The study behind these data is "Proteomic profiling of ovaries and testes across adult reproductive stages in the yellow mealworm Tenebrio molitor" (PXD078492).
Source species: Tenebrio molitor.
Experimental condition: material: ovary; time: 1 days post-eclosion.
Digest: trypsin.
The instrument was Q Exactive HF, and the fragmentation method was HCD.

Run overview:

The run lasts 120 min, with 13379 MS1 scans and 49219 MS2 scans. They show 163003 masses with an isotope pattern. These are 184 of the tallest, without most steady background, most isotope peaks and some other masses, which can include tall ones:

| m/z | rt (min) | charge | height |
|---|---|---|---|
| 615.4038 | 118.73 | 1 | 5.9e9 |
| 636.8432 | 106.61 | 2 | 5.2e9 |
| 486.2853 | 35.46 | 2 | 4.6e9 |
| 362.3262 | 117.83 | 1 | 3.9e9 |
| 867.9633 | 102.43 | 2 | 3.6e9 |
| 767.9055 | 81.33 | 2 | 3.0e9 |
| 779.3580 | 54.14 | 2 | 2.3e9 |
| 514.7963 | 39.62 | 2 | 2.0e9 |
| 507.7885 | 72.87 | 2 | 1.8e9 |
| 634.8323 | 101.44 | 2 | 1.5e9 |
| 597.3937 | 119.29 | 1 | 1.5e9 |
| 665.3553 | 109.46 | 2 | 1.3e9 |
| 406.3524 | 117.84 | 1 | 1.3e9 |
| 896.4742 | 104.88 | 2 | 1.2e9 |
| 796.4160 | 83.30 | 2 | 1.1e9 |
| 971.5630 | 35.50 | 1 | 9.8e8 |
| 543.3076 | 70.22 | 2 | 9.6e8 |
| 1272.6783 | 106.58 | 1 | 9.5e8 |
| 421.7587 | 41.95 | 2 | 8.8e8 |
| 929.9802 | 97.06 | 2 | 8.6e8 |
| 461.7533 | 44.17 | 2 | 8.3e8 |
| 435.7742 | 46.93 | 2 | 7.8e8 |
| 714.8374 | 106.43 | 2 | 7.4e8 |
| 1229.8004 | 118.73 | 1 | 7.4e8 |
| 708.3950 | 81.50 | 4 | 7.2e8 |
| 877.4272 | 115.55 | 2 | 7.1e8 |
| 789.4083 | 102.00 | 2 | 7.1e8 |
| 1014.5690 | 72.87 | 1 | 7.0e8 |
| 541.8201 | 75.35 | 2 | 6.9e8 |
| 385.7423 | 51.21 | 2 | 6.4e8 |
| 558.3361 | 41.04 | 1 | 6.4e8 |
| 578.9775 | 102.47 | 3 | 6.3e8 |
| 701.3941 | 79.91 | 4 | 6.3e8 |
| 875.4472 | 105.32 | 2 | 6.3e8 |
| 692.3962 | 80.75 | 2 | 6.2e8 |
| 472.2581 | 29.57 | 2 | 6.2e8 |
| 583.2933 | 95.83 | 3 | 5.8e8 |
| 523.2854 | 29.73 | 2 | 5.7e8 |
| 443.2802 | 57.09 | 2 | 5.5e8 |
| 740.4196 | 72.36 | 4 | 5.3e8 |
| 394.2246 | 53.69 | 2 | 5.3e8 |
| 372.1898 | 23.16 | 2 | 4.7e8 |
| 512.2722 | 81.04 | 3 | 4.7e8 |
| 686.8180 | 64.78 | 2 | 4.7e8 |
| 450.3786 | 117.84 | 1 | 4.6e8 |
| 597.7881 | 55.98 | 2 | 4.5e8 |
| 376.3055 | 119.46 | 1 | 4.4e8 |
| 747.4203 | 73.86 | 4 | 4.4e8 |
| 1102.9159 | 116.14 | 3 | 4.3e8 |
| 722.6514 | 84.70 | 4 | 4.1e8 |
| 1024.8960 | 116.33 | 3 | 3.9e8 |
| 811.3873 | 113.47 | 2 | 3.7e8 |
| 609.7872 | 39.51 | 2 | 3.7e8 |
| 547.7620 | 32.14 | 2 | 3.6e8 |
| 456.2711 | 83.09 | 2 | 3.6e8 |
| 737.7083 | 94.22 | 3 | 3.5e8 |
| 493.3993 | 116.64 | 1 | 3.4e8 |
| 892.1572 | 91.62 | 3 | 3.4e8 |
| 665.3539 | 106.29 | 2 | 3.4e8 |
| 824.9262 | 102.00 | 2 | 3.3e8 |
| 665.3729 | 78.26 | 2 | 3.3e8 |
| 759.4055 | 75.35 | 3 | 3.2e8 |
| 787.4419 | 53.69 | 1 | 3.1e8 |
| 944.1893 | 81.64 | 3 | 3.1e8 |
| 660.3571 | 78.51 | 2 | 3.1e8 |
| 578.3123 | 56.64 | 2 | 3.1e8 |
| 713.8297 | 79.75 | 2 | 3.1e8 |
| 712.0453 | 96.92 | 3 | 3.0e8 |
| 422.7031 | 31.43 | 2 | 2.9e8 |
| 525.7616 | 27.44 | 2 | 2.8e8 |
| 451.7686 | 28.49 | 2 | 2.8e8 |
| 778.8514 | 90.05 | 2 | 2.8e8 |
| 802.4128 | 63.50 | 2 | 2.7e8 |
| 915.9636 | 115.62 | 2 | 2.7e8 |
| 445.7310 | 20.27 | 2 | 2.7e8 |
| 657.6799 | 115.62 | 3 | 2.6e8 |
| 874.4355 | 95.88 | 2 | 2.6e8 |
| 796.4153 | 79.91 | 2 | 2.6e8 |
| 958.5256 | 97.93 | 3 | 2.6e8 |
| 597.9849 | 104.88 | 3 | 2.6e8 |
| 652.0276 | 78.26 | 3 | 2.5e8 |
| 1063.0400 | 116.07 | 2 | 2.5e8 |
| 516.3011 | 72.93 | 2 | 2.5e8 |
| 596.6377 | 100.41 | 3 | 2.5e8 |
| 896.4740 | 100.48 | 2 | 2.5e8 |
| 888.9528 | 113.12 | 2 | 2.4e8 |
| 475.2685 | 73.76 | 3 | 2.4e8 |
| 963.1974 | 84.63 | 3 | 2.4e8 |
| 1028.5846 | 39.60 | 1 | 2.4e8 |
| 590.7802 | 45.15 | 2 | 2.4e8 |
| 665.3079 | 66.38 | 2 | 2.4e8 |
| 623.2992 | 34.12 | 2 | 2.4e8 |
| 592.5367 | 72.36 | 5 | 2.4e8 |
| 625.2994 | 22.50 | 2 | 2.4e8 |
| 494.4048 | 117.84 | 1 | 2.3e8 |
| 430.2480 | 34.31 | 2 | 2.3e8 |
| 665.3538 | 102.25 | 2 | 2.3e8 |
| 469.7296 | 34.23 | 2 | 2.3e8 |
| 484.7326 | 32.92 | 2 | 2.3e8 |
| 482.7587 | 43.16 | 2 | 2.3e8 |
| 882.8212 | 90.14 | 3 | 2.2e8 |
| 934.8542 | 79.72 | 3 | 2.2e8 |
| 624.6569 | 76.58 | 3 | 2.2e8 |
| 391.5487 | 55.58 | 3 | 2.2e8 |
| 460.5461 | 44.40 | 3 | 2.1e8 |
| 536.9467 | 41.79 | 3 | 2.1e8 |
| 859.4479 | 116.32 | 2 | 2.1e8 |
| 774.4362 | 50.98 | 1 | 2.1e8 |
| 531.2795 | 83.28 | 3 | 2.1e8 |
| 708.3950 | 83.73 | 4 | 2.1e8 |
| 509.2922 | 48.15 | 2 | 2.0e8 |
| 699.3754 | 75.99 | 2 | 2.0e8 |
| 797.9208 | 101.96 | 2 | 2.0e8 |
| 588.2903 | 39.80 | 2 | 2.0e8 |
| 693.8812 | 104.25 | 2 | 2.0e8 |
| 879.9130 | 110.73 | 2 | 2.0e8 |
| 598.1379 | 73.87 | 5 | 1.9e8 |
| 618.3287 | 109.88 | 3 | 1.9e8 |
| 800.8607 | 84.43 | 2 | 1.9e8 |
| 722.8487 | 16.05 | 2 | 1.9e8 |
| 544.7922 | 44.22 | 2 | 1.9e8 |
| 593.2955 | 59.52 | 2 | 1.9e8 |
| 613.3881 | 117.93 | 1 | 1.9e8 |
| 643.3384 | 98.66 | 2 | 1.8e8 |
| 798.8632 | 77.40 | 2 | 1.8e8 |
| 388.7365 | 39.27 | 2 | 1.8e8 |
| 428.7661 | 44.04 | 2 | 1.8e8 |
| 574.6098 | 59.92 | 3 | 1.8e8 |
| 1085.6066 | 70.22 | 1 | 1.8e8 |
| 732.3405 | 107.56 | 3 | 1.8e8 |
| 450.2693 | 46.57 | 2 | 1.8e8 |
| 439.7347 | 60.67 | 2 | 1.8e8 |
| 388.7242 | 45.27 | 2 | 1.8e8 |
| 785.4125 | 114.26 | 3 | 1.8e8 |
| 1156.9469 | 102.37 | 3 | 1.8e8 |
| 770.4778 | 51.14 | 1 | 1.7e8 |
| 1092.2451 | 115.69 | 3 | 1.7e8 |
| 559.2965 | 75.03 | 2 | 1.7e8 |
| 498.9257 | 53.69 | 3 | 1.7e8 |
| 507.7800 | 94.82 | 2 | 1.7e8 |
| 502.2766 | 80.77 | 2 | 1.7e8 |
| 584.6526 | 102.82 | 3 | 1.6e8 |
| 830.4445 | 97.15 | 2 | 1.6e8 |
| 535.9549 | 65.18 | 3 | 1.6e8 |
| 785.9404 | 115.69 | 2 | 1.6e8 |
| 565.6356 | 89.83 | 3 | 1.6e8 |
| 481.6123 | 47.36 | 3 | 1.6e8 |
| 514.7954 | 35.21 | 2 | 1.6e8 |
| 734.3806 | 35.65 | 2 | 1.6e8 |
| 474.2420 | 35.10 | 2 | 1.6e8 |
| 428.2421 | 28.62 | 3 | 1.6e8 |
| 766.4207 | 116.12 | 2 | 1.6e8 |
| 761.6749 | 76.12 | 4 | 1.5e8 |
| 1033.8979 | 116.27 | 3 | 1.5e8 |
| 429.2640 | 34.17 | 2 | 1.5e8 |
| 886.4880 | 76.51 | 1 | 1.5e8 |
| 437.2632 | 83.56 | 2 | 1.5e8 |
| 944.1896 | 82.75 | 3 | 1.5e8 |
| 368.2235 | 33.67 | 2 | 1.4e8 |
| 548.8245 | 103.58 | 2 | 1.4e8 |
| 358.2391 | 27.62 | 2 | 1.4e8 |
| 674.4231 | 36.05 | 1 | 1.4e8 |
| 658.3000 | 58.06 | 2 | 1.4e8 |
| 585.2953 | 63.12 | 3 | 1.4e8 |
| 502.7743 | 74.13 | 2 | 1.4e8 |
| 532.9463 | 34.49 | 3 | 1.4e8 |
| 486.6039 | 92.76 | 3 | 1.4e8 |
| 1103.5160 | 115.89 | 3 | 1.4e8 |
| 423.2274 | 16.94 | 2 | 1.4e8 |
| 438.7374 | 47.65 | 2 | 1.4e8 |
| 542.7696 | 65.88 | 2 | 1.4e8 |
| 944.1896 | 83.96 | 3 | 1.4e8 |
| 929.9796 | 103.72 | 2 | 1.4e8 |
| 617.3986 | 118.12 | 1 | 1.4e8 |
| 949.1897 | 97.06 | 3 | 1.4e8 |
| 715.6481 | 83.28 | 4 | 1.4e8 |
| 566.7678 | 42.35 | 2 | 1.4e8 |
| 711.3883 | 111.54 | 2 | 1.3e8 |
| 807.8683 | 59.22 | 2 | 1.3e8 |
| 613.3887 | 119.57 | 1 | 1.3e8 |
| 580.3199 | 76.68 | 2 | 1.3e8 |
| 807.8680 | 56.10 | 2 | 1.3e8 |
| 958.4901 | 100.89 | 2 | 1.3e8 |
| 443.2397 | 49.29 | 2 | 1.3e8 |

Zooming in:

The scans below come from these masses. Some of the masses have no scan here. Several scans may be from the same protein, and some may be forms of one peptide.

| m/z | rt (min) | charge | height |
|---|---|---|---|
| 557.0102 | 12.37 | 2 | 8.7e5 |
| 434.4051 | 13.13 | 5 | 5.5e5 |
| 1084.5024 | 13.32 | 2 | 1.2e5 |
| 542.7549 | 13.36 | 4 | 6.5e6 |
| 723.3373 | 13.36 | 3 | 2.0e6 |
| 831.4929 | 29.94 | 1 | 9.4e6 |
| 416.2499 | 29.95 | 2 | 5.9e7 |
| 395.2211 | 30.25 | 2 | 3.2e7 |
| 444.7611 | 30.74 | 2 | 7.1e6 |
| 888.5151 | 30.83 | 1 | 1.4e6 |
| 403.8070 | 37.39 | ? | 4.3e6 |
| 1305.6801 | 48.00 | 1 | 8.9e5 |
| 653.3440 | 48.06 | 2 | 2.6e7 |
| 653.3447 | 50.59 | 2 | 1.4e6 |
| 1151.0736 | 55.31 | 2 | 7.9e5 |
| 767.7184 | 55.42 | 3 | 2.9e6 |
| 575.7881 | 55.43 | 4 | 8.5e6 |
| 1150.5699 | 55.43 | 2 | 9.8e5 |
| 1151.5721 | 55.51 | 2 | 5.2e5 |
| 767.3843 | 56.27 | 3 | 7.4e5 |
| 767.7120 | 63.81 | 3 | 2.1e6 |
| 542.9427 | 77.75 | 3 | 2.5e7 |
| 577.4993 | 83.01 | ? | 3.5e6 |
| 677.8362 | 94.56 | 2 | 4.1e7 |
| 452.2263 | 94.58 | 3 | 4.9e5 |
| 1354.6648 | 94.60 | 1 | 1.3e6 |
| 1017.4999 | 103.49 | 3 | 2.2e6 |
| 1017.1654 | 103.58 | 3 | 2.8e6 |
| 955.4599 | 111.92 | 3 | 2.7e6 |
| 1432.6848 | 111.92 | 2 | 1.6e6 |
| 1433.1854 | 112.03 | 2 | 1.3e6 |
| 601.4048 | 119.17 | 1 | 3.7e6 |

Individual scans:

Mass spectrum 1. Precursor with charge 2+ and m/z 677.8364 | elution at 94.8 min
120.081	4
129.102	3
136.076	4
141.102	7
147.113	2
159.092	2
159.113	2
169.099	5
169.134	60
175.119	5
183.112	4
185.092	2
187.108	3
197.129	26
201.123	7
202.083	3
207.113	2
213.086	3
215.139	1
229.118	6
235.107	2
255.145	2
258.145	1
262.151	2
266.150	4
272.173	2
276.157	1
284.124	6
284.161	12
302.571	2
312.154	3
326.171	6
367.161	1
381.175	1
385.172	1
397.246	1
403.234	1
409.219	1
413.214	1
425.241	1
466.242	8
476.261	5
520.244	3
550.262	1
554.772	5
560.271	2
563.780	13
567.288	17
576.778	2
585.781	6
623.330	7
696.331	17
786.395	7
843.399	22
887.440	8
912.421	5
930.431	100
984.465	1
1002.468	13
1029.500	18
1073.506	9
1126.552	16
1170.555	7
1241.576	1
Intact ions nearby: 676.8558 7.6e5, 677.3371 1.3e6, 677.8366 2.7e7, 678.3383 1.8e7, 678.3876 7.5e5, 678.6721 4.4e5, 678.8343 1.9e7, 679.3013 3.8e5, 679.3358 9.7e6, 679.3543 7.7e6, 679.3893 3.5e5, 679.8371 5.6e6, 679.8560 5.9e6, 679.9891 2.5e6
Candidates:
1) LDPVSFETGFSR (confidence 99%)
From: Apolipophorin (GEV33_014302, A0A8J6LD42)
Peak labels:
120.081 immonium F
159.113 internal VS-CO
169.099 internal VS-H2O
169.134 internal PV-CO
175.119 y_1
185.092 internal DP-CO
187.108 internal VS
197.129 internal PV
201.123 a_2
207.113 internal SF-CO
213.086 internal DP
229.118 b_2
235.107 internal SF
262.151 y_2
266.150 internal PVS-H2O
284.161 internal PVS
312.154 internal DPV
326.171 b_3
397.246 a_4
409.219 y_3
425.241 b_4
466.242 y_4
550.262 y_5-NH3
554.772 y_10-H2O++
560.271 internal PVSFE
563.780 y_10++
567.288 y_5
696.331 y_6
843.399 y_7
912.421 y_8-H2O
930.431 y_8
1029.500 y_9
1126.552 y_10
1241.576 y_11

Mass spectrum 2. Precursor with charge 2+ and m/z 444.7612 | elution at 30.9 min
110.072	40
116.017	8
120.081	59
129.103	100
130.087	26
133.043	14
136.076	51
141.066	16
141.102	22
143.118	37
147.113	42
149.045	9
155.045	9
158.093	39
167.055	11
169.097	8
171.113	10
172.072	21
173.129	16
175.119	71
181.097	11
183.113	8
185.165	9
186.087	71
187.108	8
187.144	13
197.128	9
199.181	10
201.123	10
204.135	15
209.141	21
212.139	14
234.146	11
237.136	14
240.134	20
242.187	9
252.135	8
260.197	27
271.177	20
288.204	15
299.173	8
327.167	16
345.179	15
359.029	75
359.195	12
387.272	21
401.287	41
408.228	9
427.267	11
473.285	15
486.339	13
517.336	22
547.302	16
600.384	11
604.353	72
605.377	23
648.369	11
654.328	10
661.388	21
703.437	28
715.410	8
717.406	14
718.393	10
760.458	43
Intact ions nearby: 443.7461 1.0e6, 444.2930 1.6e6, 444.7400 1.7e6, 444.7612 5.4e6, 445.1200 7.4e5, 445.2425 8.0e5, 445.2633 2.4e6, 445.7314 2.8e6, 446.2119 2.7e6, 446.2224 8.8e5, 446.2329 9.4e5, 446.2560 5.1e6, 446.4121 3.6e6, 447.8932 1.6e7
Candidates:
1) (+57.02)-AGVSGSILK (confidence 85%)
From: Apolipophorin (GEV33_014302, A0A8J6LD42)
Peak labels:
129.103 y_1-H2O
130.087 y_1-NH3
147.113 y_1
158.093 a_2
186.087 b_2
242.187 y_2-H2O
260.197 y_2
345.179 internal SGSI
517.336 y_5
703.437 y_7
760.458 y_8

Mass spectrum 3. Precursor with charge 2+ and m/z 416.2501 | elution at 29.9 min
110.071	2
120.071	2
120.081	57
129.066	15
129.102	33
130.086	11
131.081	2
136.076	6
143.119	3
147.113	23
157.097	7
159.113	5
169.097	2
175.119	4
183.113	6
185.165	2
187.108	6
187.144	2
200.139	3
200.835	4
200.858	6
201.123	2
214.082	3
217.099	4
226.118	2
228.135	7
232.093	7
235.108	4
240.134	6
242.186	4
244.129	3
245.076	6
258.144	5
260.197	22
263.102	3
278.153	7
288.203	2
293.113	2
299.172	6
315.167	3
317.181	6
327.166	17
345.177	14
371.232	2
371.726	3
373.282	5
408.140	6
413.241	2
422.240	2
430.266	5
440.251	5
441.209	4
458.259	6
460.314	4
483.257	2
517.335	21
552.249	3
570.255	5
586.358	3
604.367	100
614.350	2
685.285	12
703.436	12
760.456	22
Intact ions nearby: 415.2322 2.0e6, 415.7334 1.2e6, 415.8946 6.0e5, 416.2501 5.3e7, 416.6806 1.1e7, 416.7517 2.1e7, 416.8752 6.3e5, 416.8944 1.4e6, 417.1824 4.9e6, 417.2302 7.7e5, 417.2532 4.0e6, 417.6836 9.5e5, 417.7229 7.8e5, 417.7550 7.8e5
Against scan 2, this peptide measures about 57.02 Da lighter. Shared peaks include that scan's y_1, y_2, y_5, y_7 and y_8. Moved by the same mass: scan 2's b_2 to 129.066.
Candidates:
1) AGVSGSILK (confidence 99%)
From: Apolipophorin (GEV33_014302, A0A8J6LD42)
Peak labels:
129.066 b_2
129.102 y_1-H2O
130.086 y_1-NH3
147.113 y_1
157.097 internal GV
159.113 internal VS-CO
169.097 internal VS-H2O
183.113 internal SI-H2O
187.108 internal VS
200.139 a_3
201.123 internal SI
214.082 internal SGS-H2O
226.118 internal GVS-H2O
228.135 b_3
232.093 internal SGS
240.134 internal GSI-H2O
242.186 y_2-H2O
244.129 internal GVS
258.144 internal GSI
260.197 y_2
315.167 b_4
345.177 internal SGSI
371.232 internal GSIL
371.726 y_8-H2O++
373.282 y_3
441.209 b_6-H2O
460.314 y_4
517.335 y_5
586.358 y_6-H2O
604.367 y_6
703.436 y_7
760.456 y_8

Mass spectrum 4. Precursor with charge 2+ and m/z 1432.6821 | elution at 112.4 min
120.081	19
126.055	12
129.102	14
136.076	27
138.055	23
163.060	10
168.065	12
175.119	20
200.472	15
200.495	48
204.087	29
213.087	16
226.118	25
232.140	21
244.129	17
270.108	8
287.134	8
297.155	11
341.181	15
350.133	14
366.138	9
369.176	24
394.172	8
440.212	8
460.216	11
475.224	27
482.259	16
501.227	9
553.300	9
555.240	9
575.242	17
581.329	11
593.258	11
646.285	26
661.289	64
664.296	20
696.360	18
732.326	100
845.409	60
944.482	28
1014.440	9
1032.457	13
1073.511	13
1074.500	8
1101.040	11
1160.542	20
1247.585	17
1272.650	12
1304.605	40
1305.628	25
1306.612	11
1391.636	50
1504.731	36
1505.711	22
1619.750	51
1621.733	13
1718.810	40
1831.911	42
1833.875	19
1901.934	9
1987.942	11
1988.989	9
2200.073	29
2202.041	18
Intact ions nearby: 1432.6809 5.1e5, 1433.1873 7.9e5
Candidates:
1) GSVYADAPDGVIVDLSGSSEVIAGENEGR as its M+1 isotope (confidence 99%)
From: Apolipophorin (GEV33_014302, A0A8J6LD42)
Peak labels:
136.076 immonium Y
175.119 y_1
213.087 internal PD
226.118 b_3-H2O
232.140 y_2
244.129 b_3
270.108 internal PDG
350.133 internal YAD
369.176 internal PDGV
460.216 b_5-H2O
475.224 y_4
482.259 internal PDGVI
575.242 b_6-H2O
581.329 internal PDGVIV
593.258 b_6
646.285 b_7-H2O
661.289 y_6
664.296 b_7
732.326 y_7
845.409 y_8
944.482 y_9
1032.457 b_11
1073.511 y_10
1160.542 y_11
1247.585 y_12
1304.605 y_13
1391.636 y_14
1504.731 y_15
1619.750 y_16
1718.810 y_17
1831.911 y_18
2200.073 y_22

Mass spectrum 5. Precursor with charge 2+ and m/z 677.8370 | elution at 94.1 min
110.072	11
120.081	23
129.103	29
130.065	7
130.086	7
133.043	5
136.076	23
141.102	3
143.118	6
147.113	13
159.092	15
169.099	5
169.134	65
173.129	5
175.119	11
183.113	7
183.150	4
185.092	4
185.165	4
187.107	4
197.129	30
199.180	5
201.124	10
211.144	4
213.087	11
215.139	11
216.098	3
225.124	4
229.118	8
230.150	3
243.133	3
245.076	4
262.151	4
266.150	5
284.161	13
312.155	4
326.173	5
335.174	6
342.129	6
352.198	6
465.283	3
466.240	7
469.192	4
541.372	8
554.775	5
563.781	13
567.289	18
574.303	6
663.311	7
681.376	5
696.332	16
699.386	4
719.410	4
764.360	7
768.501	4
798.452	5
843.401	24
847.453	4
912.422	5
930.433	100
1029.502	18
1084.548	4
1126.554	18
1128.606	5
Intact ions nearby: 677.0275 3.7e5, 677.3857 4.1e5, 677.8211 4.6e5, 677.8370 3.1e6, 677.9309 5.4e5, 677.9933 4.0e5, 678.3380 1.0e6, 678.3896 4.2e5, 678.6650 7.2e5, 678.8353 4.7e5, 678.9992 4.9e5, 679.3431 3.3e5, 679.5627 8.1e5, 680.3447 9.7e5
The same precursor as scan 1. Shared peaks include that scan's y_4, y_5, y_6, y_7, y_8, y_9, y_10 and y_10++.
Candidates:
1) LDPVSFETGFSR (confidence 99%)
From: Apolipophorin (GEV33_014302, A0A8J6LD42)
Peak labels:
120.081 immonium F
169.099 internal VS-H2O
169.134 internal PV-CO
175.119 y_1
185.092 internal DP-CO
187.107 internal VS
197.129 internal PV
201.124 a_2
213.087 internal DP
229.118 b_2
262.151 y_2
266.150 internal PVS-H2O
284.161 internal PVS
312.155 internal DPV
326.173 b_3
466.240 y_4
554.775 y_10-H2O++
563.781 y_10++
567.289 y_5
696.332 y_6
843.401 y_7
912.422 y_8-H2O
930.433 y_8
1029.502 y_9
1126.554 y_10

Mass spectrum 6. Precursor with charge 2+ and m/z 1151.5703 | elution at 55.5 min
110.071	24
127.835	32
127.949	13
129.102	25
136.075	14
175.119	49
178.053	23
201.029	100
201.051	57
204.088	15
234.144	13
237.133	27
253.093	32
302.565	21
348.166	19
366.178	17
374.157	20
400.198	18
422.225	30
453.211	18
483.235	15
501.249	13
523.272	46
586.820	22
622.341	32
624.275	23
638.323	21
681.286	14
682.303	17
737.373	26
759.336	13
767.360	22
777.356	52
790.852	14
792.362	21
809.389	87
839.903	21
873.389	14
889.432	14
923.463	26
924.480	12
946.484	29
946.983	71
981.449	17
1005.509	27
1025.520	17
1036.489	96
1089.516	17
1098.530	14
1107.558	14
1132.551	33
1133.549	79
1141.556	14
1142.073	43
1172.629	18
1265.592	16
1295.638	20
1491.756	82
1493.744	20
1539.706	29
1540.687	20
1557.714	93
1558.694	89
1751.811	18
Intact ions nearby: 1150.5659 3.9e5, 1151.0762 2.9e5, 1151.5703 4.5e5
Candidates:
1) HDLSGNGKPVSGDISVDVTSTSK as its M+2 isotope (confidence 99%)
From: Apolipophorin (GEV33_014302, A0A8J6LD42)
Peak labels:
110.071 immonium H
129.102 y_1-H2O
234.144 y_2
253.093 b_2
348.166 b_3-H2O
366.178 b_3
422.225 y_4
453.211 b_4
523.272 y_5
622.341 y_6
624.275 b_6
681.286 b_7
737.373 y_7
792.362 b_8-NH3
809.389 b_8
839.903 b_17++
889.432 b_18++
923.463 y_9
924.480 y_19++
1005.509 b_10
1132.551 b_12-NH3
1133.549 b_12-NH3 isotope
1141.556 prec-H2O++
1142.073 prec-NH3++
1295.638 y_13
1491.756 y_15

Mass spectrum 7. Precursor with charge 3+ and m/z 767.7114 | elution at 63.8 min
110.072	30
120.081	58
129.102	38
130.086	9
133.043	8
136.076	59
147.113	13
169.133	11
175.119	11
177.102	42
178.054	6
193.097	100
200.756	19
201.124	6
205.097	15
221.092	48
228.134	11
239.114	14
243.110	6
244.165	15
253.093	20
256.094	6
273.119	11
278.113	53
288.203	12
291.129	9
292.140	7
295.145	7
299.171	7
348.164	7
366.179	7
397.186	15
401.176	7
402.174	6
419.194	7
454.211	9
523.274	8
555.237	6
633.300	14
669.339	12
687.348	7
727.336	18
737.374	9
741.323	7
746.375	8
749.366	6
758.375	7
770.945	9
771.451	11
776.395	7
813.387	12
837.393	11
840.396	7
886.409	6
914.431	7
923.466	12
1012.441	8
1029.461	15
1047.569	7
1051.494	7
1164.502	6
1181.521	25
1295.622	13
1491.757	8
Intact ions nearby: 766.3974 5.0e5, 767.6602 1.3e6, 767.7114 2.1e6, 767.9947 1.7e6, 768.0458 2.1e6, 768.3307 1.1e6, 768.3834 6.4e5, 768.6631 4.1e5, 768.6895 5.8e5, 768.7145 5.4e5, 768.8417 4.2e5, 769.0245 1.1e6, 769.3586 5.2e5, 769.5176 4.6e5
Candidates:
1) HDLSGN(+0.98)GKPVSGDISVDVTSTSK (confidence 90%)
From: Apolipophorin (GEV33_014302, A0A8J6LD42)
Peak labels:
110.072 immonium H
129.102 y_1-H2O
130.086 y_1-NH3
147.113 y_1
253.093 b_2
348.164 b_3-H2O
366.179 b_3
454.211 b_9++
523.274 y_5
633.300 b_13++
737.374 y_7
746.375 y_15++
840.396 b_17++
923.466 y_9
1295.622 y_13
1491.757 y_15

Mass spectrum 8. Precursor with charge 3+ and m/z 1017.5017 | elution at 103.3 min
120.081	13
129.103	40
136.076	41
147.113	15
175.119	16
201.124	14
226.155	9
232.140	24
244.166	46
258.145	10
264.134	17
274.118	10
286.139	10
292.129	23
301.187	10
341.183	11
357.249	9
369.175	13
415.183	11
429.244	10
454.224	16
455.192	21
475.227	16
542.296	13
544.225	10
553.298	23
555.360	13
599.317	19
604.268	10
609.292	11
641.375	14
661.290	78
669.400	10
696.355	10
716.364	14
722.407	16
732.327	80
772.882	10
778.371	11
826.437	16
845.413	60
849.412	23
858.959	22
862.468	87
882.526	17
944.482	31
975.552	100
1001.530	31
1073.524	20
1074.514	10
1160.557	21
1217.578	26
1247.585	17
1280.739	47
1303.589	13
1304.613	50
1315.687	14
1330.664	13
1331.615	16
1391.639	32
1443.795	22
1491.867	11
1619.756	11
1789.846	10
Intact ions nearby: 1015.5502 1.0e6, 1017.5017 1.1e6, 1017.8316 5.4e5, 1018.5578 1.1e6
Candidates:
1) GKGSVYADAPDGVIVDLSGSSEVIAGENEGR as its M+2 isotope (confidence 99%)
From: Apolipophorin (GEV33_014302, A0A8J6LD42)
Peak labels:
136.076 immonium Y
175.119 y_1
201.124 internal LS
232.140 y_2
258.145 internal LSG
369.175 internal PDGV
429.244 b_5
475.227 y_4
604.268 y_5
609.292 b_13++
661.290 y_6
732.327 y_7
772.882 b_16++
778.371 b_8
845.413 y_8
849.412 b_9
944.482 y_9
1073.524 y_10
1160.557 y_11
1217.578 b_13
1247.585 y_12
1304.613 y_13
1330.664 b_14
1391.639 y_14
1619.756 y_16

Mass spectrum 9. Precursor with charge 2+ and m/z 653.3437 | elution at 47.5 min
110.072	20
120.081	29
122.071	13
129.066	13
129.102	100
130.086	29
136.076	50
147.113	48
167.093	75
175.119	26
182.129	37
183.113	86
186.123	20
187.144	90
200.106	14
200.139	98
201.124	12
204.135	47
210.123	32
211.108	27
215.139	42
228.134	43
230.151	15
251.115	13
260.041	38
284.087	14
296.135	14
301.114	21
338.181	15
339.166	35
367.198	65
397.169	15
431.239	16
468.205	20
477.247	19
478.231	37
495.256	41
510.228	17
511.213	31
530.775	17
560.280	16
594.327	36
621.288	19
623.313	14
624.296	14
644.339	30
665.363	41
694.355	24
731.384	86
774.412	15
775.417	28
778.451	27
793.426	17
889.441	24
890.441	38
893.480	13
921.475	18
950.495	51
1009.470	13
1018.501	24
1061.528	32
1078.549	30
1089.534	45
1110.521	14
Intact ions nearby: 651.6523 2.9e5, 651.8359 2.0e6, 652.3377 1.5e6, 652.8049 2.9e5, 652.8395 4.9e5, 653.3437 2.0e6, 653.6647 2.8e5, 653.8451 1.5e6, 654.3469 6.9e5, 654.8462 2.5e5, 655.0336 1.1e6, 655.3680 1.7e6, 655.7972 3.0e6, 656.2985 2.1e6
Candidates:
1) QVQGDLAVQYGK (confidence 99%)
From: Apolipophorin (GEV33_014302, A0A8J6LD42)
Peak labels:
129.102 y_1-H2O
130.086 y_1-NH3
136.076 immonium Y
147.113 y_1
186.123 y_2-H2O
200.139 a_2
204.135 y_2
210.123 b_2-H2O
211.108 b_2-NH3
228.134 b_2
301.114 internal QGD
338.181 b_3-H2O
339.166 b_3-NH3
367.198 y_3
477.247 y_4-H2O
478.231 y_4-NH3
495.256 y_4
510.228 b_5-H2O
511.213 b_5-NH3
530.775 y_10-H2O++
594.327 y_5
623.313 b_6-H2O
624.296 b_6-NH3
644.339 prec-H2O++
665.363 y_6
694.355 b_7-H2O
778.451 y_7
793.426 b_8-H2O
893.480 y_8
921.475 b_9-H2O
950.495 y_9
1061.528 y_10-NH3
1078.549 y_10
Likely interfering peptide: TLAQDTLEANAR [z=2] - y_1 175.119, b_2 215.139, y_4 431.239, y_5 560.280, y_7 774.412, y_8 889.441

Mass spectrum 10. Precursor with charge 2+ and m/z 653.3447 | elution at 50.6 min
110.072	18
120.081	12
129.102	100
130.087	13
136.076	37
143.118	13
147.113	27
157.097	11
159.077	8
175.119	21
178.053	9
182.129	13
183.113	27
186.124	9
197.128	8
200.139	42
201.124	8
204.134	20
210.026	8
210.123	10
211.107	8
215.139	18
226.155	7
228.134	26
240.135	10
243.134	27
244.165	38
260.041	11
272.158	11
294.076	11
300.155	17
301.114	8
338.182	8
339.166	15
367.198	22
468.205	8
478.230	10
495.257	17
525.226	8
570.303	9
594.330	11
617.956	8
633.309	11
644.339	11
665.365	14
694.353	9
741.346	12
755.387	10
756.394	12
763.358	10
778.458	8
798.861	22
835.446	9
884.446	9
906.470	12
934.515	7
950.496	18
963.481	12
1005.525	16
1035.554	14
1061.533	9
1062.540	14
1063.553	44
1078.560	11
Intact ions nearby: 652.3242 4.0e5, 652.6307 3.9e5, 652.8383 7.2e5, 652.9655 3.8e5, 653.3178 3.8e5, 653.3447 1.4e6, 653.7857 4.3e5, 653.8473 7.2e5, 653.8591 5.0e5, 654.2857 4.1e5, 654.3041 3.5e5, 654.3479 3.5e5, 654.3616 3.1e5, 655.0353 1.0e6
The same precursor as scan 9, but 3 min later. Shared peaks include scan 9's y_1, y_2, y_3, y_4, y_5, y_6, y_9 and y_10.
Candidates:
1) QVQGDLAVQYGK (confidence 99%)
From: Apolipophorin (GEV33_014302, A0A8J6LD42)
Peak labels:
129.102 y_1-H2O
130.087 y_1-NH3
136.076 immonium Y
147.113 y_1
186.124 y_2-H2O
200.139 a_2
204.134 y_2
210.123 b_2-H2O
211.107 b_2-NH3
228.134 b_2
300.155 internal DLA
301.114 internal QGD
338.182 b_3-H2O
339.166 b_3-NH3
367.198 y_3
478.230 y_4-NH3
495.257 y_4
594.330 y_5
644.339 prec-H2O++
665.365 y_6
694.353 b_7-H2O
950.496 y_9
1061.533 y_10-NH3
1078.560 y_10

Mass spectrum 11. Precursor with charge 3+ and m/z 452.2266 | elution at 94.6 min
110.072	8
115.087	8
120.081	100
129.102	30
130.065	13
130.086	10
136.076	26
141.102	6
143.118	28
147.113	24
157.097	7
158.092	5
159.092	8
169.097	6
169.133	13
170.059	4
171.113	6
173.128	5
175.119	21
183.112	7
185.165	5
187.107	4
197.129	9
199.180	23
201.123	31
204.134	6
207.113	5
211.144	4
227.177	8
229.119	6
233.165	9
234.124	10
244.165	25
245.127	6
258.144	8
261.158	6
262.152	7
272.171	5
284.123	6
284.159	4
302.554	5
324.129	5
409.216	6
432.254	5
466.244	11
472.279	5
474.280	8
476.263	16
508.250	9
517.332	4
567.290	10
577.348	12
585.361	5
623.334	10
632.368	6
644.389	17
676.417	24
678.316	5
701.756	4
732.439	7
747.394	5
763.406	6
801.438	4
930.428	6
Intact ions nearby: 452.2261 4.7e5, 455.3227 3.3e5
The same neutral mass as scan 1, in a different charge state and at about the same time. Shared peaks include that scan's b_2, y_1, y_2, y_3, y_4, y_5 and y_8.
Candidates:
1) LDPVSFETGFSR (confidence 99%)
From: Apolipophorin (GEV33_014302, A0A8J6LD42)
Peak labels:
120.081 immonium F
158.092 y_1-NH3
175.119 y_1
201.123 a_2
229.119 b_2
245.127 y_2-NH3
262.152 y_2
284.159 internal PVS
409.216 y_3
466.244 y_4
567.290 y_5
678.316 y_6-H2O
930.428 y_8

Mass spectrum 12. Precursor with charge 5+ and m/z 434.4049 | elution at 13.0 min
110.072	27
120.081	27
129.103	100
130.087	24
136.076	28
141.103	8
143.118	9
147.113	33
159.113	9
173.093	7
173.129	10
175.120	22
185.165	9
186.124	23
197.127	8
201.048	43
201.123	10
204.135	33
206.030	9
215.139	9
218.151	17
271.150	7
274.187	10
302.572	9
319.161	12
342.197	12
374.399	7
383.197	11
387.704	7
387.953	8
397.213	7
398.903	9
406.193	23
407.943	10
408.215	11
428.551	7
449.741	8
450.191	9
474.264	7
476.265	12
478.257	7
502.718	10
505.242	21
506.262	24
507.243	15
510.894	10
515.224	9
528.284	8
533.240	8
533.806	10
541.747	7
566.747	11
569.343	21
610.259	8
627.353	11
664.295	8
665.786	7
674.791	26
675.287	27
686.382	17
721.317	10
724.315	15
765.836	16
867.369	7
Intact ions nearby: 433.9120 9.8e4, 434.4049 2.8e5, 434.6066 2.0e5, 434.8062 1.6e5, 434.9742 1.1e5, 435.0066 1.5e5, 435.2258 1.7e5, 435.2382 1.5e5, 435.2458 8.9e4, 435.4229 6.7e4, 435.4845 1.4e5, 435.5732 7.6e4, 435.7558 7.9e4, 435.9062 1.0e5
Candidates:
1) RNEDNTHHQSEVTLTSDGK (confidence 99%)
From: Apolipophorin (GEV33_014302, A0A8J6LD42)
Peak labels:
110.072 immonium H
129.103 y_1-H2O
130.087 y_1-NH3
147.113 y_1
186.124 y_2-H2O
204.135 y_2
271.150 b_2
319.161 y_3
406.193 y_4
450.191 b_11+++
502.718 b_8++
507.243 y_5
515.224 b_4
566.747 b_9++
610.259 b_10++
665.786 b_11-H2O++
674.791 b_11++
675.287 b_11++ isotope
724.315 b_12++
765.836 b_13-H2O++
867.369 b_7

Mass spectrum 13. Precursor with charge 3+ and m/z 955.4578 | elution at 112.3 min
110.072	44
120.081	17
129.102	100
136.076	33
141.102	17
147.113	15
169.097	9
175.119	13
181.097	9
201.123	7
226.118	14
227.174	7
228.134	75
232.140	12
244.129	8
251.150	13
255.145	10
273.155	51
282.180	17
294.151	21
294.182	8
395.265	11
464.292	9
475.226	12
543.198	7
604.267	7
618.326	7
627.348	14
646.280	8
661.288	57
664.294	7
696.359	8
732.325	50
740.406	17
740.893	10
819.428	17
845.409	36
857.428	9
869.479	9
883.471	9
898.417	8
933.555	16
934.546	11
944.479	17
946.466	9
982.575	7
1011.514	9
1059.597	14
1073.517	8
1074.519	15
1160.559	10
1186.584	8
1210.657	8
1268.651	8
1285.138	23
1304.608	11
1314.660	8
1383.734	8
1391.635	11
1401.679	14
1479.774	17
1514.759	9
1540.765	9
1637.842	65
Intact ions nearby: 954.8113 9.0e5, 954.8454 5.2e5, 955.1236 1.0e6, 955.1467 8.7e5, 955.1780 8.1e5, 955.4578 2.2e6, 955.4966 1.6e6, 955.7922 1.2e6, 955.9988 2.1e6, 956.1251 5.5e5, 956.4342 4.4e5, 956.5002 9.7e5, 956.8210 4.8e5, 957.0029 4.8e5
Candidates:
1) GSVYADAPDGVIVDLSGSSEVIAGENEGR as its M+1 isotope (confidence 99%)
From: Apolipophorin (GEV33_014302, A0A8J6LD42)
Peak labels:
136.076 immonium Y
175.119 y_1
181.097 y_3++
226.118 b_3-H2O
232.140 y_2
244.129 b_3
475.226 y_4
604.267 y_5
646.280 b_7-H2O
661.288 y_6
664.294 b_7
732.325 y_7
845.409 y_8
944.479 y_9
1073.517 y_10
1074.519 y_10 isotope
1160.559 y_11
1304.608 y_13
1391.635 y_14

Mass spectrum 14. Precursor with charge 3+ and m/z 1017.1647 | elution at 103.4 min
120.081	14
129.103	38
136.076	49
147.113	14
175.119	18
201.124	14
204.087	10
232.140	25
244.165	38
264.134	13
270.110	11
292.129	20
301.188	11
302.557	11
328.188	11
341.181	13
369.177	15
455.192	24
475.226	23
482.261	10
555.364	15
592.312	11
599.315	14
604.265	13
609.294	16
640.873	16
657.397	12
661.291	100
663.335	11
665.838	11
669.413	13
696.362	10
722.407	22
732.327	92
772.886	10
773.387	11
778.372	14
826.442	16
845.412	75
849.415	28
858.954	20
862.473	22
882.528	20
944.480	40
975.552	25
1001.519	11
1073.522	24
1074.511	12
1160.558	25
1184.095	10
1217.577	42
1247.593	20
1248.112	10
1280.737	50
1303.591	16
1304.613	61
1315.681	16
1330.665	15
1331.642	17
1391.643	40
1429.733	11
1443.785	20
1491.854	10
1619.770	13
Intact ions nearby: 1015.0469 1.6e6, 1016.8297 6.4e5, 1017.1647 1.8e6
Candidates:
1) GKGSVYADAPDGVIVDLSGSSEVIAGENEGR as its M+1 isotope (confidence 99%)
From: Apolipophorin (GEV33_014302, A0A8J6LD42)
Peak labels:
136.076 immonium Y
175.119 y_1
201.124 internal LS
232.140 y_2
270.110 internal PDG
328.188 internal IVD
369.177 internal PDGV
475.226 y_4
482.261 internal PDGVI
592.312 b_6
604.265 y_5
609.294 b_13++
661.291 y_6
665.838 b_14++
732.327 y_7
772.886 b_16++
773.387 b_16++ isotope
778.372 b_8
845.412 y_8
849.415 b_9
944.480 y_9
1073.522 y_10
1160.558 y_11
1217.577 b_13
1247.593 y_12
1304.613 y_13
1330.665 b_14
1391.643 y_14
1429.733 b_15

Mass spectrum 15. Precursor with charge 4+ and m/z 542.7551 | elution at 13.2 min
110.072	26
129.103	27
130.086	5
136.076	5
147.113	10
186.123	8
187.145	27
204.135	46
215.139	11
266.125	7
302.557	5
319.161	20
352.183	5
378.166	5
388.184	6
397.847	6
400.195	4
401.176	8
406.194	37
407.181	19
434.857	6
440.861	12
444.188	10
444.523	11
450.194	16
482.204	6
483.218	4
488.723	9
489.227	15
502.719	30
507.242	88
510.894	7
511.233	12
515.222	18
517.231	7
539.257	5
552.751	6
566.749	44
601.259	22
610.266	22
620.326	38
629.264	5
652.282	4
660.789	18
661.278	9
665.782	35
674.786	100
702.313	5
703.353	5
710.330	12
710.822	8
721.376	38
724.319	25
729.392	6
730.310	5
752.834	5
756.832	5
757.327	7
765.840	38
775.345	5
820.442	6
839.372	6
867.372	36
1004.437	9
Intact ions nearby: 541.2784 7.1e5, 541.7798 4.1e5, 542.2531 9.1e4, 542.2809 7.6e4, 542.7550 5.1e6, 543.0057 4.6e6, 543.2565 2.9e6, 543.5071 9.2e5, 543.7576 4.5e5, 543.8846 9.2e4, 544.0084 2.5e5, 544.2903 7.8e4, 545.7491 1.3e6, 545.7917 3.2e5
Same neutral mass as scan 12, in a different charge state and at about the same time. Shared peaks include that scan's b_11++, b_11+++, b_12++, y_1, y_2, y_3, y_4 and y_5.
Candidates:
1) RNEDNTHHQSEVTLTSDGK (confidence 99%)
From: Apolipophorin (GEV33_014302, A0A8J6LD42)
Peak labels:
110.072 immonium H
129.103 y_1-H2O
130.086 y_1-NH3
147.113 y_1
186.123 y_2-H2O
187.145 internal TL-CO
204.135 y_2
215.139 internal TL
266.125 internal HQ
319.161 y_3
352.183 y_7-H2O++
378.166 b_9+++
388.184 y_4-H2O
400.195 b_3
406.194 y_4
407.181 b_10+++
450.194 b_11+++
482.204 internal HQSE
483.218 b_12+++
489.227 y_5-H2O
502.719 b_8++
507.242 y_5
515.222 b_4
566.749 b_9++
601.259 b_10-H2O++
610.266 b_10++
620.326 y_6
629.264 b_5
665.782 b_11-H2O++
674.786 b_11++
721.376 y_7
724.319 b_12++
730.310 b_6
765.840 b_13-H2O++
820.442 y_8
839.372 a_7
867.372 b_7
1004.437 b_8

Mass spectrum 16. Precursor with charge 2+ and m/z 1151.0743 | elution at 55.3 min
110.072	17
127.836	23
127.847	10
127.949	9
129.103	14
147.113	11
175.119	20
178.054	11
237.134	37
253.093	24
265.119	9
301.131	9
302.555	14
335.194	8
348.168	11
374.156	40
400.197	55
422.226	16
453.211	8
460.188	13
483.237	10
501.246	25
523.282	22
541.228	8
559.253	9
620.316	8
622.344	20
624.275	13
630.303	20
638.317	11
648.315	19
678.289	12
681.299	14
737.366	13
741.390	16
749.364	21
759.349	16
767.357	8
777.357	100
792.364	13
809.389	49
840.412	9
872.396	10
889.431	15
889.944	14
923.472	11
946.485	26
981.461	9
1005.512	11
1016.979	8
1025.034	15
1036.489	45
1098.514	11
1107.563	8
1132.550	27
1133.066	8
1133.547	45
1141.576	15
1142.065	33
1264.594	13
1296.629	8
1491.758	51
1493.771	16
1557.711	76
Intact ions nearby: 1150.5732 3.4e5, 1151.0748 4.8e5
Candidates:
1) HDLSGNGKPVSGDISVDVTSTSK as its M+1 isotope (confidence 99%)
From: Apolipophorin (GEV33_014302, A0A8J6LD42)
Peak labels:
110.072 immonium H
129.103 y_1-H2O
147.113 y_1
253.093 b_2
335.194 y_3
348.168 b_3-H2O
422.226 y_4
453.211 b_4
523.282 y_5
622.344 y_6
624.275 b_6
648.315 y_13++
681.299 b_7
737.366 y_7
792.364 b_8-NH3
809.389 b_8
889.431 b_18++
923.472 y_9
1005.512 b_10
1132.550 b_12-NH3
1133.547 b_12-NH3 isotope
1141.576 prec-H2O++
1142.065 prec-NH3++
1264.594 b_13
1491.758 y_15

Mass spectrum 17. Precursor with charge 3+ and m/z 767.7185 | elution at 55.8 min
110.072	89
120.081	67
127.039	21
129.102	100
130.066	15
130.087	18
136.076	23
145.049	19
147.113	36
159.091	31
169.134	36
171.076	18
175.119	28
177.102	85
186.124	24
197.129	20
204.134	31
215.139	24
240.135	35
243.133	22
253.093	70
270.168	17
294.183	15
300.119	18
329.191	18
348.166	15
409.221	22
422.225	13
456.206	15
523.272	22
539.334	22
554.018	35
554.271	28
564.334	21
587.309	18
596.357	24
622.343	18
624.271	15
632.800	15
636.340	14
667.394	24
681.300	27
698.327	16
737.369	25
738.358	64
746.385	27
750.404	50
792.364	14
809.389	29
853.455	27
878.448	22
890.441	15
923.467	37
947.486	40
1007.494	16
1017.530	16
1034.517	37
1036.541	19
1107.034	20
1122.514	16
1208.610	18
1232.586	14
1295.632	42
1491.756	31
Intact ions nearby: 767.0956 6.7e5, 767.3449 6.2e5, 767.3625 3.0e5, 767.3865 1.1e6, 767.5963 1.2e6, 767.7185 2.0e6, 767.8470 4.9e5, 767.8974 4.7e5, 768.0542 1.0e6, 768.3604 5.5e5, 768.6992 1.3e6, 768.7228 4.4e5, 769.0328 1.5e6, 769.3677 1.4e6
Candidates:
1) HDLSGNGKPVSGDISVDVTSTSK as its M+1 isotope (confidence 99%)
From: Apolipophorin (GEV33_014302, A0A8J6LD42)
Peak labels:
110.072 immonium H
129.102 y_1-H2O
130.087 y_1-NH3
147.113 y_1
253.093 b_2
348.166 b_3-H2O
422.225 y_4
456.206 internal PVSGD
523.272 y_5
622.343 y_6
624.271 b_6
632.800 b_13++
681.300 b_7
737.369 y_7
746.385 y_15++
792.364 b_8-NH3
809.389 b_8
923.467 y_9
1208.610 y_12
1295.632 y_13
1491.756 y_15

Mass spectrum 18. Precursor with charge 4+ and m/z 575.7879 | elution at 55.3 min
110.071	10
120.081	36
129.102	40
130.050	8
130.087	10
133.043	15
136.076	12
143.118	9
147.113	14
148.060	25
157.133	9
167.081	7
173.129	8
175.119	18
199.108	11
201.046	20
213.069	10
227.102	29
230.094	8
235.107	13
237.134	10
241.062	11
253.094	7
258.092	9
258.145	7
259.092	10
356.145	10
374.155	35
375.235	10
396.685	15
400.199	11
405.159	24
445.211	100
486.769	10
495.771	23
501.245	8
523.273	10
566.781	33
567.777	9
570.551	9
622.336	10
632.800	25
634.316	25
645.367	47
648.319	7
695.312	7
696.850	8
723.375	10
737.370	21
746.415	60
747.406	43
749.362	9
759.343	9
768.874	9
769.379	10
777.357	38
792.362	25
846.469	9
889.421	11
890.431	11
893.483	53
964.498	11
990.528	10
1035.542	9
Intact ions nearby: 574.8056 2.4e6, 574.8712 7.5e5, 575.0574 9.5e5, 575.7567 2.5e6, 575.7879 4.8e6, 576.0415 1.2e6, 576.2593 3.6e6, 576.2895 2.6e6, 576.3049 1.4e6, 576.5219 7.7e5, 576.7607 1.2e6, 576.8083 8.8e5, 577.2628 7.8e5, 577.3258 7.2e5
Relative to scan 7, this peptide measures about 0.99 Da lighter. The peaks in common include that scan's b_2, y_1, y_5 and y_7. Shifted by that mass, divided by the ion's charge: that scan's b_13++ to 632.800.
Candidates:
1) HDLSGNGKPVSGDISVDVTSTSK (confidence 90%)
From: Apolipophorin (GEV33_014302, A0A8J6LD42)
Peak labels:
110.071 immonium H
129.102 y_1-H2O
130.087 y_1-NH3
147.113 y_1
253.094 b_2
258.145 internal LSG
396.685 b_8-NH3++
445.211 b_9-NH3++
523.273 y_5
566.781 b_12-NH3++
567.777 y_11-NH3++
622.336 y_6
632.800 b_13++
648.319 y_13++
737.370 y_7
792.362 b_8-NH3
889.421 b_9-NH3
890.431 b_9-NH3 isotope

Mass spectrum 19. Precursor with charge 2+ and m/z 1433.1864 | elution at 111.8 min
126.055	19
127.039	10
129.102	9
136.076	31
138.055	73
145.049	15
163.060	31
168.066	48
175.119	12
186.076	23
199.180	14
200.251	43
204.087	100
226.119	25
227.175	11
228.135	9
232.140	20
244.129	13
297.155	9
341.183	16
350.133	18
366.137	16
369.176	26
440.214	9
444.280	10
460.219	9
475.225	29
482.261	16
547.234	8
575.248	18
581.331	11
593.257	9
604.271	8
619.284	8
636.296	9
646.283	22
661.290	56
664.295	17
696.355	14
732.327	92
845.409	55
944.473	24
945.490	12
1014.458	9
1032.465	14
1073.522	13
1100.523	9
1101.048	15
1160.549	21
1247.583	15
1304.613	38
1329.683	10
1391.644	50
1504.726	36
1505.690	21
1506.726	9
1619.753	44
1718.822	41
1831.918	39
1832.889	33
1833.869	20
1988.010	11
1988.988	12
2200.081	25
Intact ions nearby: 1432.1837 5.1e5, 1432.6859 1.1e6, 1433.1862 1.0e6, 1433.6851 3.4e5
Candidates:
1) GSVYADAPDGVIVDLSGSSEVIAGENEGR as its M+2 isotope (confidence 99%)
From: Apolipophorin (GEV33_014302, A0A8J6LD42)
Peak labels:
136.076 immonium Y
175.119 y_1
226.119 b_3-H2O
232.140 y_2
244.129 b_3
350.133 internal YAD
369.176 internal PDGV
460.219 b_5-H2O
475.225 y_4
482.261 internal PDGVI
575.248 b_6-H2O
581.331 internal PDGVIV
593.257 b_6
604.271 y_5
636.296 a_7
646.283 b_7-H2O
661.290 y_6
664.295 b_7
732.327 y_7
845.409 y_8
944.473 y_9
1014.458 b_11-H2O
1032.465 b_11
1073.522 y_10
1100.523 y_22++
1160.549 y_11
1247.583 y_12
1304.613 y_13
1391.644 y_14
1504.726 y_15
1619.753 y_16
1718.822 y_17
1831.918 y_18
1988.010 y_20
2200.081 y_22

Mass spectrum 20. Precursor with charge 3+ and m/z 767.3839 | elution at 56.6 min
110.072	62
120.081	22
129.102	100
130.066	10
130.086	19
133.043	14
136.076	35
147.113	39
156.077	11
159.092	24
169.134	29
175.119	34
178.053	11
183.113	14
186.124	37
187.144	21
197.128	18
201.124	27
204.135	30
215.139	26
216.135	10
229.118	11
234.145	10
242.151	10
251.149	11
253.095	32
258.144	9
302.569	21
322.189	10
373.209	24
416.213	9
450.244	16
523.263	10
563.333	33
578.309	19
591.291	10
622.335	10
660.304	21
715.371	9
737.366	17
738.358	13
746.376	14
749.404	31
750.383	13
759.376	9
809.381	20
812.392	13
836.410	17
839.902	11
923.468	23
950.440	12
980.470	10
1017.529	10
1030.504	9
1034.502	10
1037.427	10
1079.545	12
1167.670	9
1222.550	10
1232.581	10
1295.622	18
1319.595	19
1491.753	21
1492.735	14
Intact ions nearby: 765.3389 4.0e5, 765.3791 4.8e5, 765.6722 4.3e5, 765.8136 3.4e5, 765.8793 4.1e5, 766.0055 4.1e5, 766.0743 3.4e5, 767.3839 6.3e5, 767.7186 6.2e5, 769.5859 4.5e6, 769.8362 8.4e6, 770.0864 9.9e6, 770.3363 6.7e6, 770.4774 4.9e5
The same neutral mass as scan 18, in a different charge state. The peaks in common include that scan's b_2, y_1, y_5, y_6 and y_7.
Candidates:
1) HDLSGNGKPVSGDISVDVTSTSK (confidence 90%)
From: Apolipophorin (GEV33_014302, A0A8J6LD42)
Peak labels:
110.072 immonium H
129.102 y_1-H2O
130.086 y_1-NH3
147.113 y_1
159.092 y_3-H2O++
216.135 y_2-H2O
234.145 y_2
253.095 b_2
258.144 internal LSG
523.263 y_5
622.335 y_6
737.366 y_7
746.376 y_15++
809.381 b_8
839.902 b_17++
923.468 y_9
1295.622 y_13
1491.753 y_15

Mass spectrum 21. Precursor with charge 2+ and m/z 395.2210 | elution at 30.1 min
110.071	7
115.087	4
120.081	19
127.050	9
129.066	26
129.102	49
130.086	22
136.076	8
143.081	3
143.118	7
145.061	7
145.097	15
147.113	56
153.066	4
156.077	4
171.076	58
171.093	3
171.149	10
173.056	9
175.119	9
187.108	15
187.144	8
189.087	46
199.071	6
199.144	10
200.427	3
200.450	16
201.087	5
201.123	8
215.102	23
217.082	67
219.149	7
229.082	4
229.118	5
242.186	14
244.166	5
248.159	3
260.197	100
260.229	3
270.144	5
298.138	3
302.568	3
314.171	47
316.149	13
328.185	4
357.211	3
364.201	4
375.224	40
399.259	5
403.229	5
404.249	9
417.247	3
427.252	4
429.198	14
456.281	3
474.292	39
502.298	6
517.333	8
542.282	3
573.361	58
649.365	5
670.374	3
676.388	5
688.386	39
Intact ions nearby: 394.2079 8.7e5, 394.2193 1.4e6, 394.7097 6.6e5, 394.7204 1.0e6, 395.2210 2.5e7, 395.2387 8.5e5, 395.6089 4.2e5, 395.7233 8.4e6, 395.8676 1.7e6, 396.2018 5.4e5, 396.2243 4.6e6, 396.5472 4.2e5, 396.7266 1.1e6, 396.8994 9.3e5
Candidates:
1) TDVVDLK (confidence 99%)
From: Apolipophorin (GEV33_014302, A0A8J6LD42)
Peak labels:
129.102 y_1-H2O
130.086 y_1-NH3
147.113 y_1
171.149 internal VV-CO
187.108 internal DV-CO
189.087 a_2
199.071 b_2-H2O
199.144 internal VV
201.123 internal DL-CO
215.102 internal DV
217.082 b_2
229.118 internal DL
242.186 y_2-H2O
260.197 y_2
298.138 b_3-H2O
314.171 internal DVV
316.149 b_3
328.185 internal VDL
357.211 y_3-H2O
375.224 y_3
427.252 internal VVDL
429.198 internal DVVD
456.281 y_4-H2O
474.292 y_4
573.361 y_5
670.374 y_6-H2O
688.386 y_6

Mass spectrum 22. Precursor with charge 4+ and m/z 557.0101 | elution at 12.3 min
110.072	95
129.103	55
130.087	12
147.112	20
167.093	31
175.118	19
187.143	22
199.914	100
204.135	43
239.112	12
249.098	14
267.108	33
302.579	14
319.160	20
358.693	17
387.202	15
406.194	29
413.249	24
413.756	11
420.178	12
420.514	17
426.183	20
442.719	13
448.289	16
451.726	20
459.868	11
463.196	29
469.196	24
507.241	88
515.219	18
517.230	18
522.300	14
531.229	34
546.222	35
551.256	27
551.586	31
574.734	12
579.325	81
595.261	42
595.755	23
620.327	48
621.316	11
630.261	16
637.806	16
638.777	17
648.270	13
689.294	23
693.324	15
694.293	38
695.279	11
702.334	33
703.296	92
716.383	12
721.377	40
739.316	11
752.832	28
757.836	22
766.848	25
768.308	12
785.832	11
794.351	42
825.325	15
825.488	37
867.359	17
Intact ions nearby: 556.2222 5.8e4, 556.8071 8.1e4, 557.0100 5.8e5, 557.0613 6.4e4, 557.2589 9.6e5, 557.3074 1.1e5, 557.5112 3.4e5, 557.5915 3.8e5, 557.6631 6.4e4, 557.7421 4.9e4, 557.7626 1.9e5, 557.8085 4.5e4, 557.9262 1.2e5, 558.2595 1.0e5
Relative to scan 15, this peptide measures about 57.02 Da heavier. Recurring here: that scan's b_7, y_1, y_2, y_3, y_4, y_5, y_6 and y_7. Shifted by that mass, divided by the ion's charge: that scan's b_8++ to 531.229, b_9++ to 595.261, b_10++ to 638.777, b_10+++ to 426.183, b_11++ to 703.296.
Candidates:
1) RNEDNTHH(+57.02)QSEVTLTSDGK (confidence 50%)
2) RNEDNTH(+57.02)HQSEVTLTSDGK (confidence 20%)
From: Apolipophorin (GEV33_014302, A0A8J6LD42), if the peptide is right
Peak labels (top candidate):
110.072 immonium H
129.103 y_1-H2O
130.087 y_1-NH3
147.112 y_1
204.135 y_2
239.112 internal TH
319.160 y_3
406.194 y_4
426.183 b_10+++
469.196 b_11+++
507.241 y_5
515.219 b_4
531.229 b_8++
595.261 b_9++
620.327 y_6
630.261 b_10-NH3++
638.777 b_10++
694.293 b_11-H2O++
703.296 b_11++
721.377 y_7
752.832 b_12++
794.351 b_13-H2O++
867.359 b_7

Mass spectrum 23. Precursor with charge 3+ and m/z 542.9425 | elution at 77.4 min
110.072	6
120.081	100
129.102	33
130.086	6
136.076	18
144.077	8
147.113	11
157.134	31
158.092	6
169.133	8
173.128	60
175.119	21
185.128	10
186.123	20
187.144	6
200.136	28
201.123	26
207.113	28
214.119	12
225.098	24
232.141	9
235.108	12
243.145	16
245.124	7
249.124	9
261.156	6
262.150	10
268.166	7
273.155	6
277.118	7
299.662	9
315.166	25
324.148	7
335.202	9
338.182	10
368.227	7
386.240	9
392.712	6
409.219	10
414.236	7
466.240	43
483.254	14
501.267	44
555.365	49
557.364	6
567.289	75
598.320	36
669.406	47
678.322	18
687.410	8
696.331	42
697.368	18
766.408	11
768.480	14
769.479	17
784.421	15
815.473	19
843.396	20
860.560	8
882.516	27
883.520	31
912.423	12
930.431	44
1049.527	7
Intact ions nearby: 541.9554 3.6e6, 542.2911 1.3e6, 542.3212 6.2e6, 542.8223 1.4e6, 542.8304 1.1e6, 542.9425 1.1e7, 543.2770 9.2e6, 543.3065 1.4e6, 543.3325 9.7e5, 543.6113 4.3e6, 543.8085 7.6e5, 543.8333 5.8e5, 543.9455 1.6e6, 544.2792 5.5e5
Against scan 5, this peptide measures about 272.15 Da heavier. Recurring here: that scan's y_1, y_2, y_4, y_5, y_6, y_7 and y_8. Moved by the same mass: that scan's b_2 to 501.267 (b_5 here), b_3 to 598.320 (b_6 here).
Candidates:
1) SGKLDPVSFETGFSR (confidence 99%)
From: Apolipophorin (GEV33_014302, A0A8J6LD42)
Peak labels:
120.081 immonium F
158.092 y_1-NH3
175.119 y_1
186.123 internal GK
207.113 internal SF-CO
235.108 internal SF
245.124 y_2-NH3
249.124 internal FE-CO
262.150 y_2
273.155 b_3
277.118 internal FE
299.662 b_6++
368.227 b_4-H2O
386.240 b_4
392.712 b_8++
409.219 y_3
414.236 internal GKLD
466.240 y_4
483.254 b_5-H2O
501.267 b_5
567.289 y_5
598.320 b_6
678.322 y_6-H2O
696.331 y_6
766.408 b_8-H2O
784.421 b_8
843.396 y_7
912.423 y_8-H2O
930.431 y_8

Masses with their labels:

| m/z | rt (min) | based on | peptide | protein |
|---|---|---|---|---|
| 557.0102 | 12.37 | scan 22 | RNEDNTHH(+57.02)QSEVTLTSDGK (uncertain) | Apolipophorin (A0A8J6LD42), if the peptide is right |
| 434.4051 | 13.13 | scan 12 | RNEDNTHHQSEVTLTSDGK | Apolipophorin (A0A8J6LD42) |
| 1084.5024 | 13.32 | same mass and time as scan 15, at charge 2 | RNEDNTHHQSEVTLTSDGK | Apolipophorin (A0A8J6LD42) |
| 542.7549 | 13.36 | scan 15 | RNEDNTHHQSEVTLTSDGK | Apolipophorin (A0A8J6LD42) |
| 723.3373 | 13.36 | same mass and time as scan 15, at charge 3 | RNEDNTHHQSEVTLTSDGK | Apolipophorin (A0A8J6LD42) |
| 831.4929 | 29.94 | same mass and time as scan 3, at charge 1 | AGVSGSILK | Apolipophorin (A0A8J6LD42) |
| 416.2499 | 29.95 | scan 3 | AGVSGSILK | Apolipophorin (A0A8J6LD42) |
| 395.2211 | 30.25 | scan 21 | TDVVDLK | Apolipophorin (A0A8J6LD42) |
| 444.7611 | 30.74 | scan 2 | (+57.02)-AGVSGSILK | Apolipophorin (A0A8J6LD42) |
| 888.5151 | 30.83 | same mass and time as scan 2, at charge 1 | (+57.02)-AGVSGSILK | Apolipophorin (A0A8J6LD42) |
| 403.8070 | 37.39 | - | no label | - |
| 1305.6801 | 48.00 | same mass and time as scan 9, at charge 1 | QVQGDLAVQYGK | Apolipophorin (A0A8J6LD42) |
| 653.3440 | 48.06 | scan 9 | QVQGDLAVQYGK | Apolipophorin (A0A8J6LD42) |
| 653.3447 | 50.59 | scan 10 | QVQGDLAVQYGK | Apolipophorin (A0A8J6LD42) |
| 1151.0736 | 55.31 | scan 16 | HDLSGNGKPVSGDISVDVTSTSK as its M+1 isotope | Apolipophorin (A0A8J6LD42) |
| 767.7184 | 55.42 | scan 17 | HDLSGNGKPVSGDISVDVTSTSK as its M+1 isotope | Apolipophorin (A0A8J6LD42) |
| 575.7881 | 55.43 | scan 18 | HDLSGNGKPVSGDISVDVTSTSK | Apolipophorin (A0A8J6LD42) |
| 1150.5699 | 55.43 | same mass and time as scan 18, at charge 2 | HDLSGNGKPVSGDISVDVTSTSK | Apolipophorin (A0A8J6LD42) |
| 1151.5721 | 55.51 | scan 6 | HDLSGNGKPVSGDISVDVTSTSK as its M+2 isotope | Apolipophorin (A0A8J6LD42) |
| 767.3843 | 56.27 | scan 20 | HDLSGNGKPVSGDISVDVTSTSK | Apolipophorin (A0A8J6LD42) |
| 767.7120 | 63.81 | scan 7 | HDLSGN(+0.98)GKPVSGDISVDVTSTSK | Apolipophorin (A0A8J6LD42) |
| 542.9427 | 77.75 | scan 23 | SGKLDPVSFETGFSR | Apolipophorin (A0A8J6LD42) |
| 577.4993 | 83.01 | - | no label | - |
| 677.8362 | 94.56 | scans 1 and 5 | LDPVSFETGFSR | Apolipophorin (A0A8J6LD42) |
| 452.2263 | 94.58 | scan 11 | LDPVSFETGFSR | Apolipophorin (A0A8J6LD42) |
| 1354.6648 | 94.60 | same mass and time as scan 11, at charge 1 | LDPVSFETGFSR | Apolipophorin (A0A8J6LD42) |
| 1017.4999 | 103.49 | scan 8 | GKGSVYADAPDGVIVDLSGSSEVIAGENEGR as its M+2 isotope | Apolipophorin (A0A8J6LD42) |
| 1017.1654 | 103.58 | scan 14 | GKGSVYADAPDGVIVDLSGSSEVIAGENEGR as its M+1 isotope | Apolipophorin (A0A8J6LD42) |
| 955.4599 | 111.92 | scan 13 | GSVYADAPDGVIVDLSGSSEVIAGENEGR as its M+1 isotope | Apolipophorin (A0A8J6LD42) |
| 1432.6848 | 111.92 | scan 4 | GSVYADAPDGVIVDLSGSSEVIAGENEGR as its M+1 isotope | Apolipophorin (A0A8J6LD42) |
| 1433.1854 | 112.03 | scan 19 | GSVYADAPDGVIVDLSGSSEVIAGENEGR as its M+2 isotope | Apolipophorin (A0A8J6LD42) |
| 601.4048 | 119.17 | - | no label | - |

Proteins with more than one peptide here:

- Scans 1, 2, 3, 4, 5, 6, 7, 8, 9, 10, 11, 12, 13, 14, 15, 16, 17, 18, 19, 20, 21 and 23: 9 peptides of Apolipophorin (GEV33_014302, A0A8J6LD42). These scans cover residues 1673-1695, 1702-1748, 1755-1769, 1777-1788 and 1830-1848 of its 3355 residues. Scan 22 may belong here too.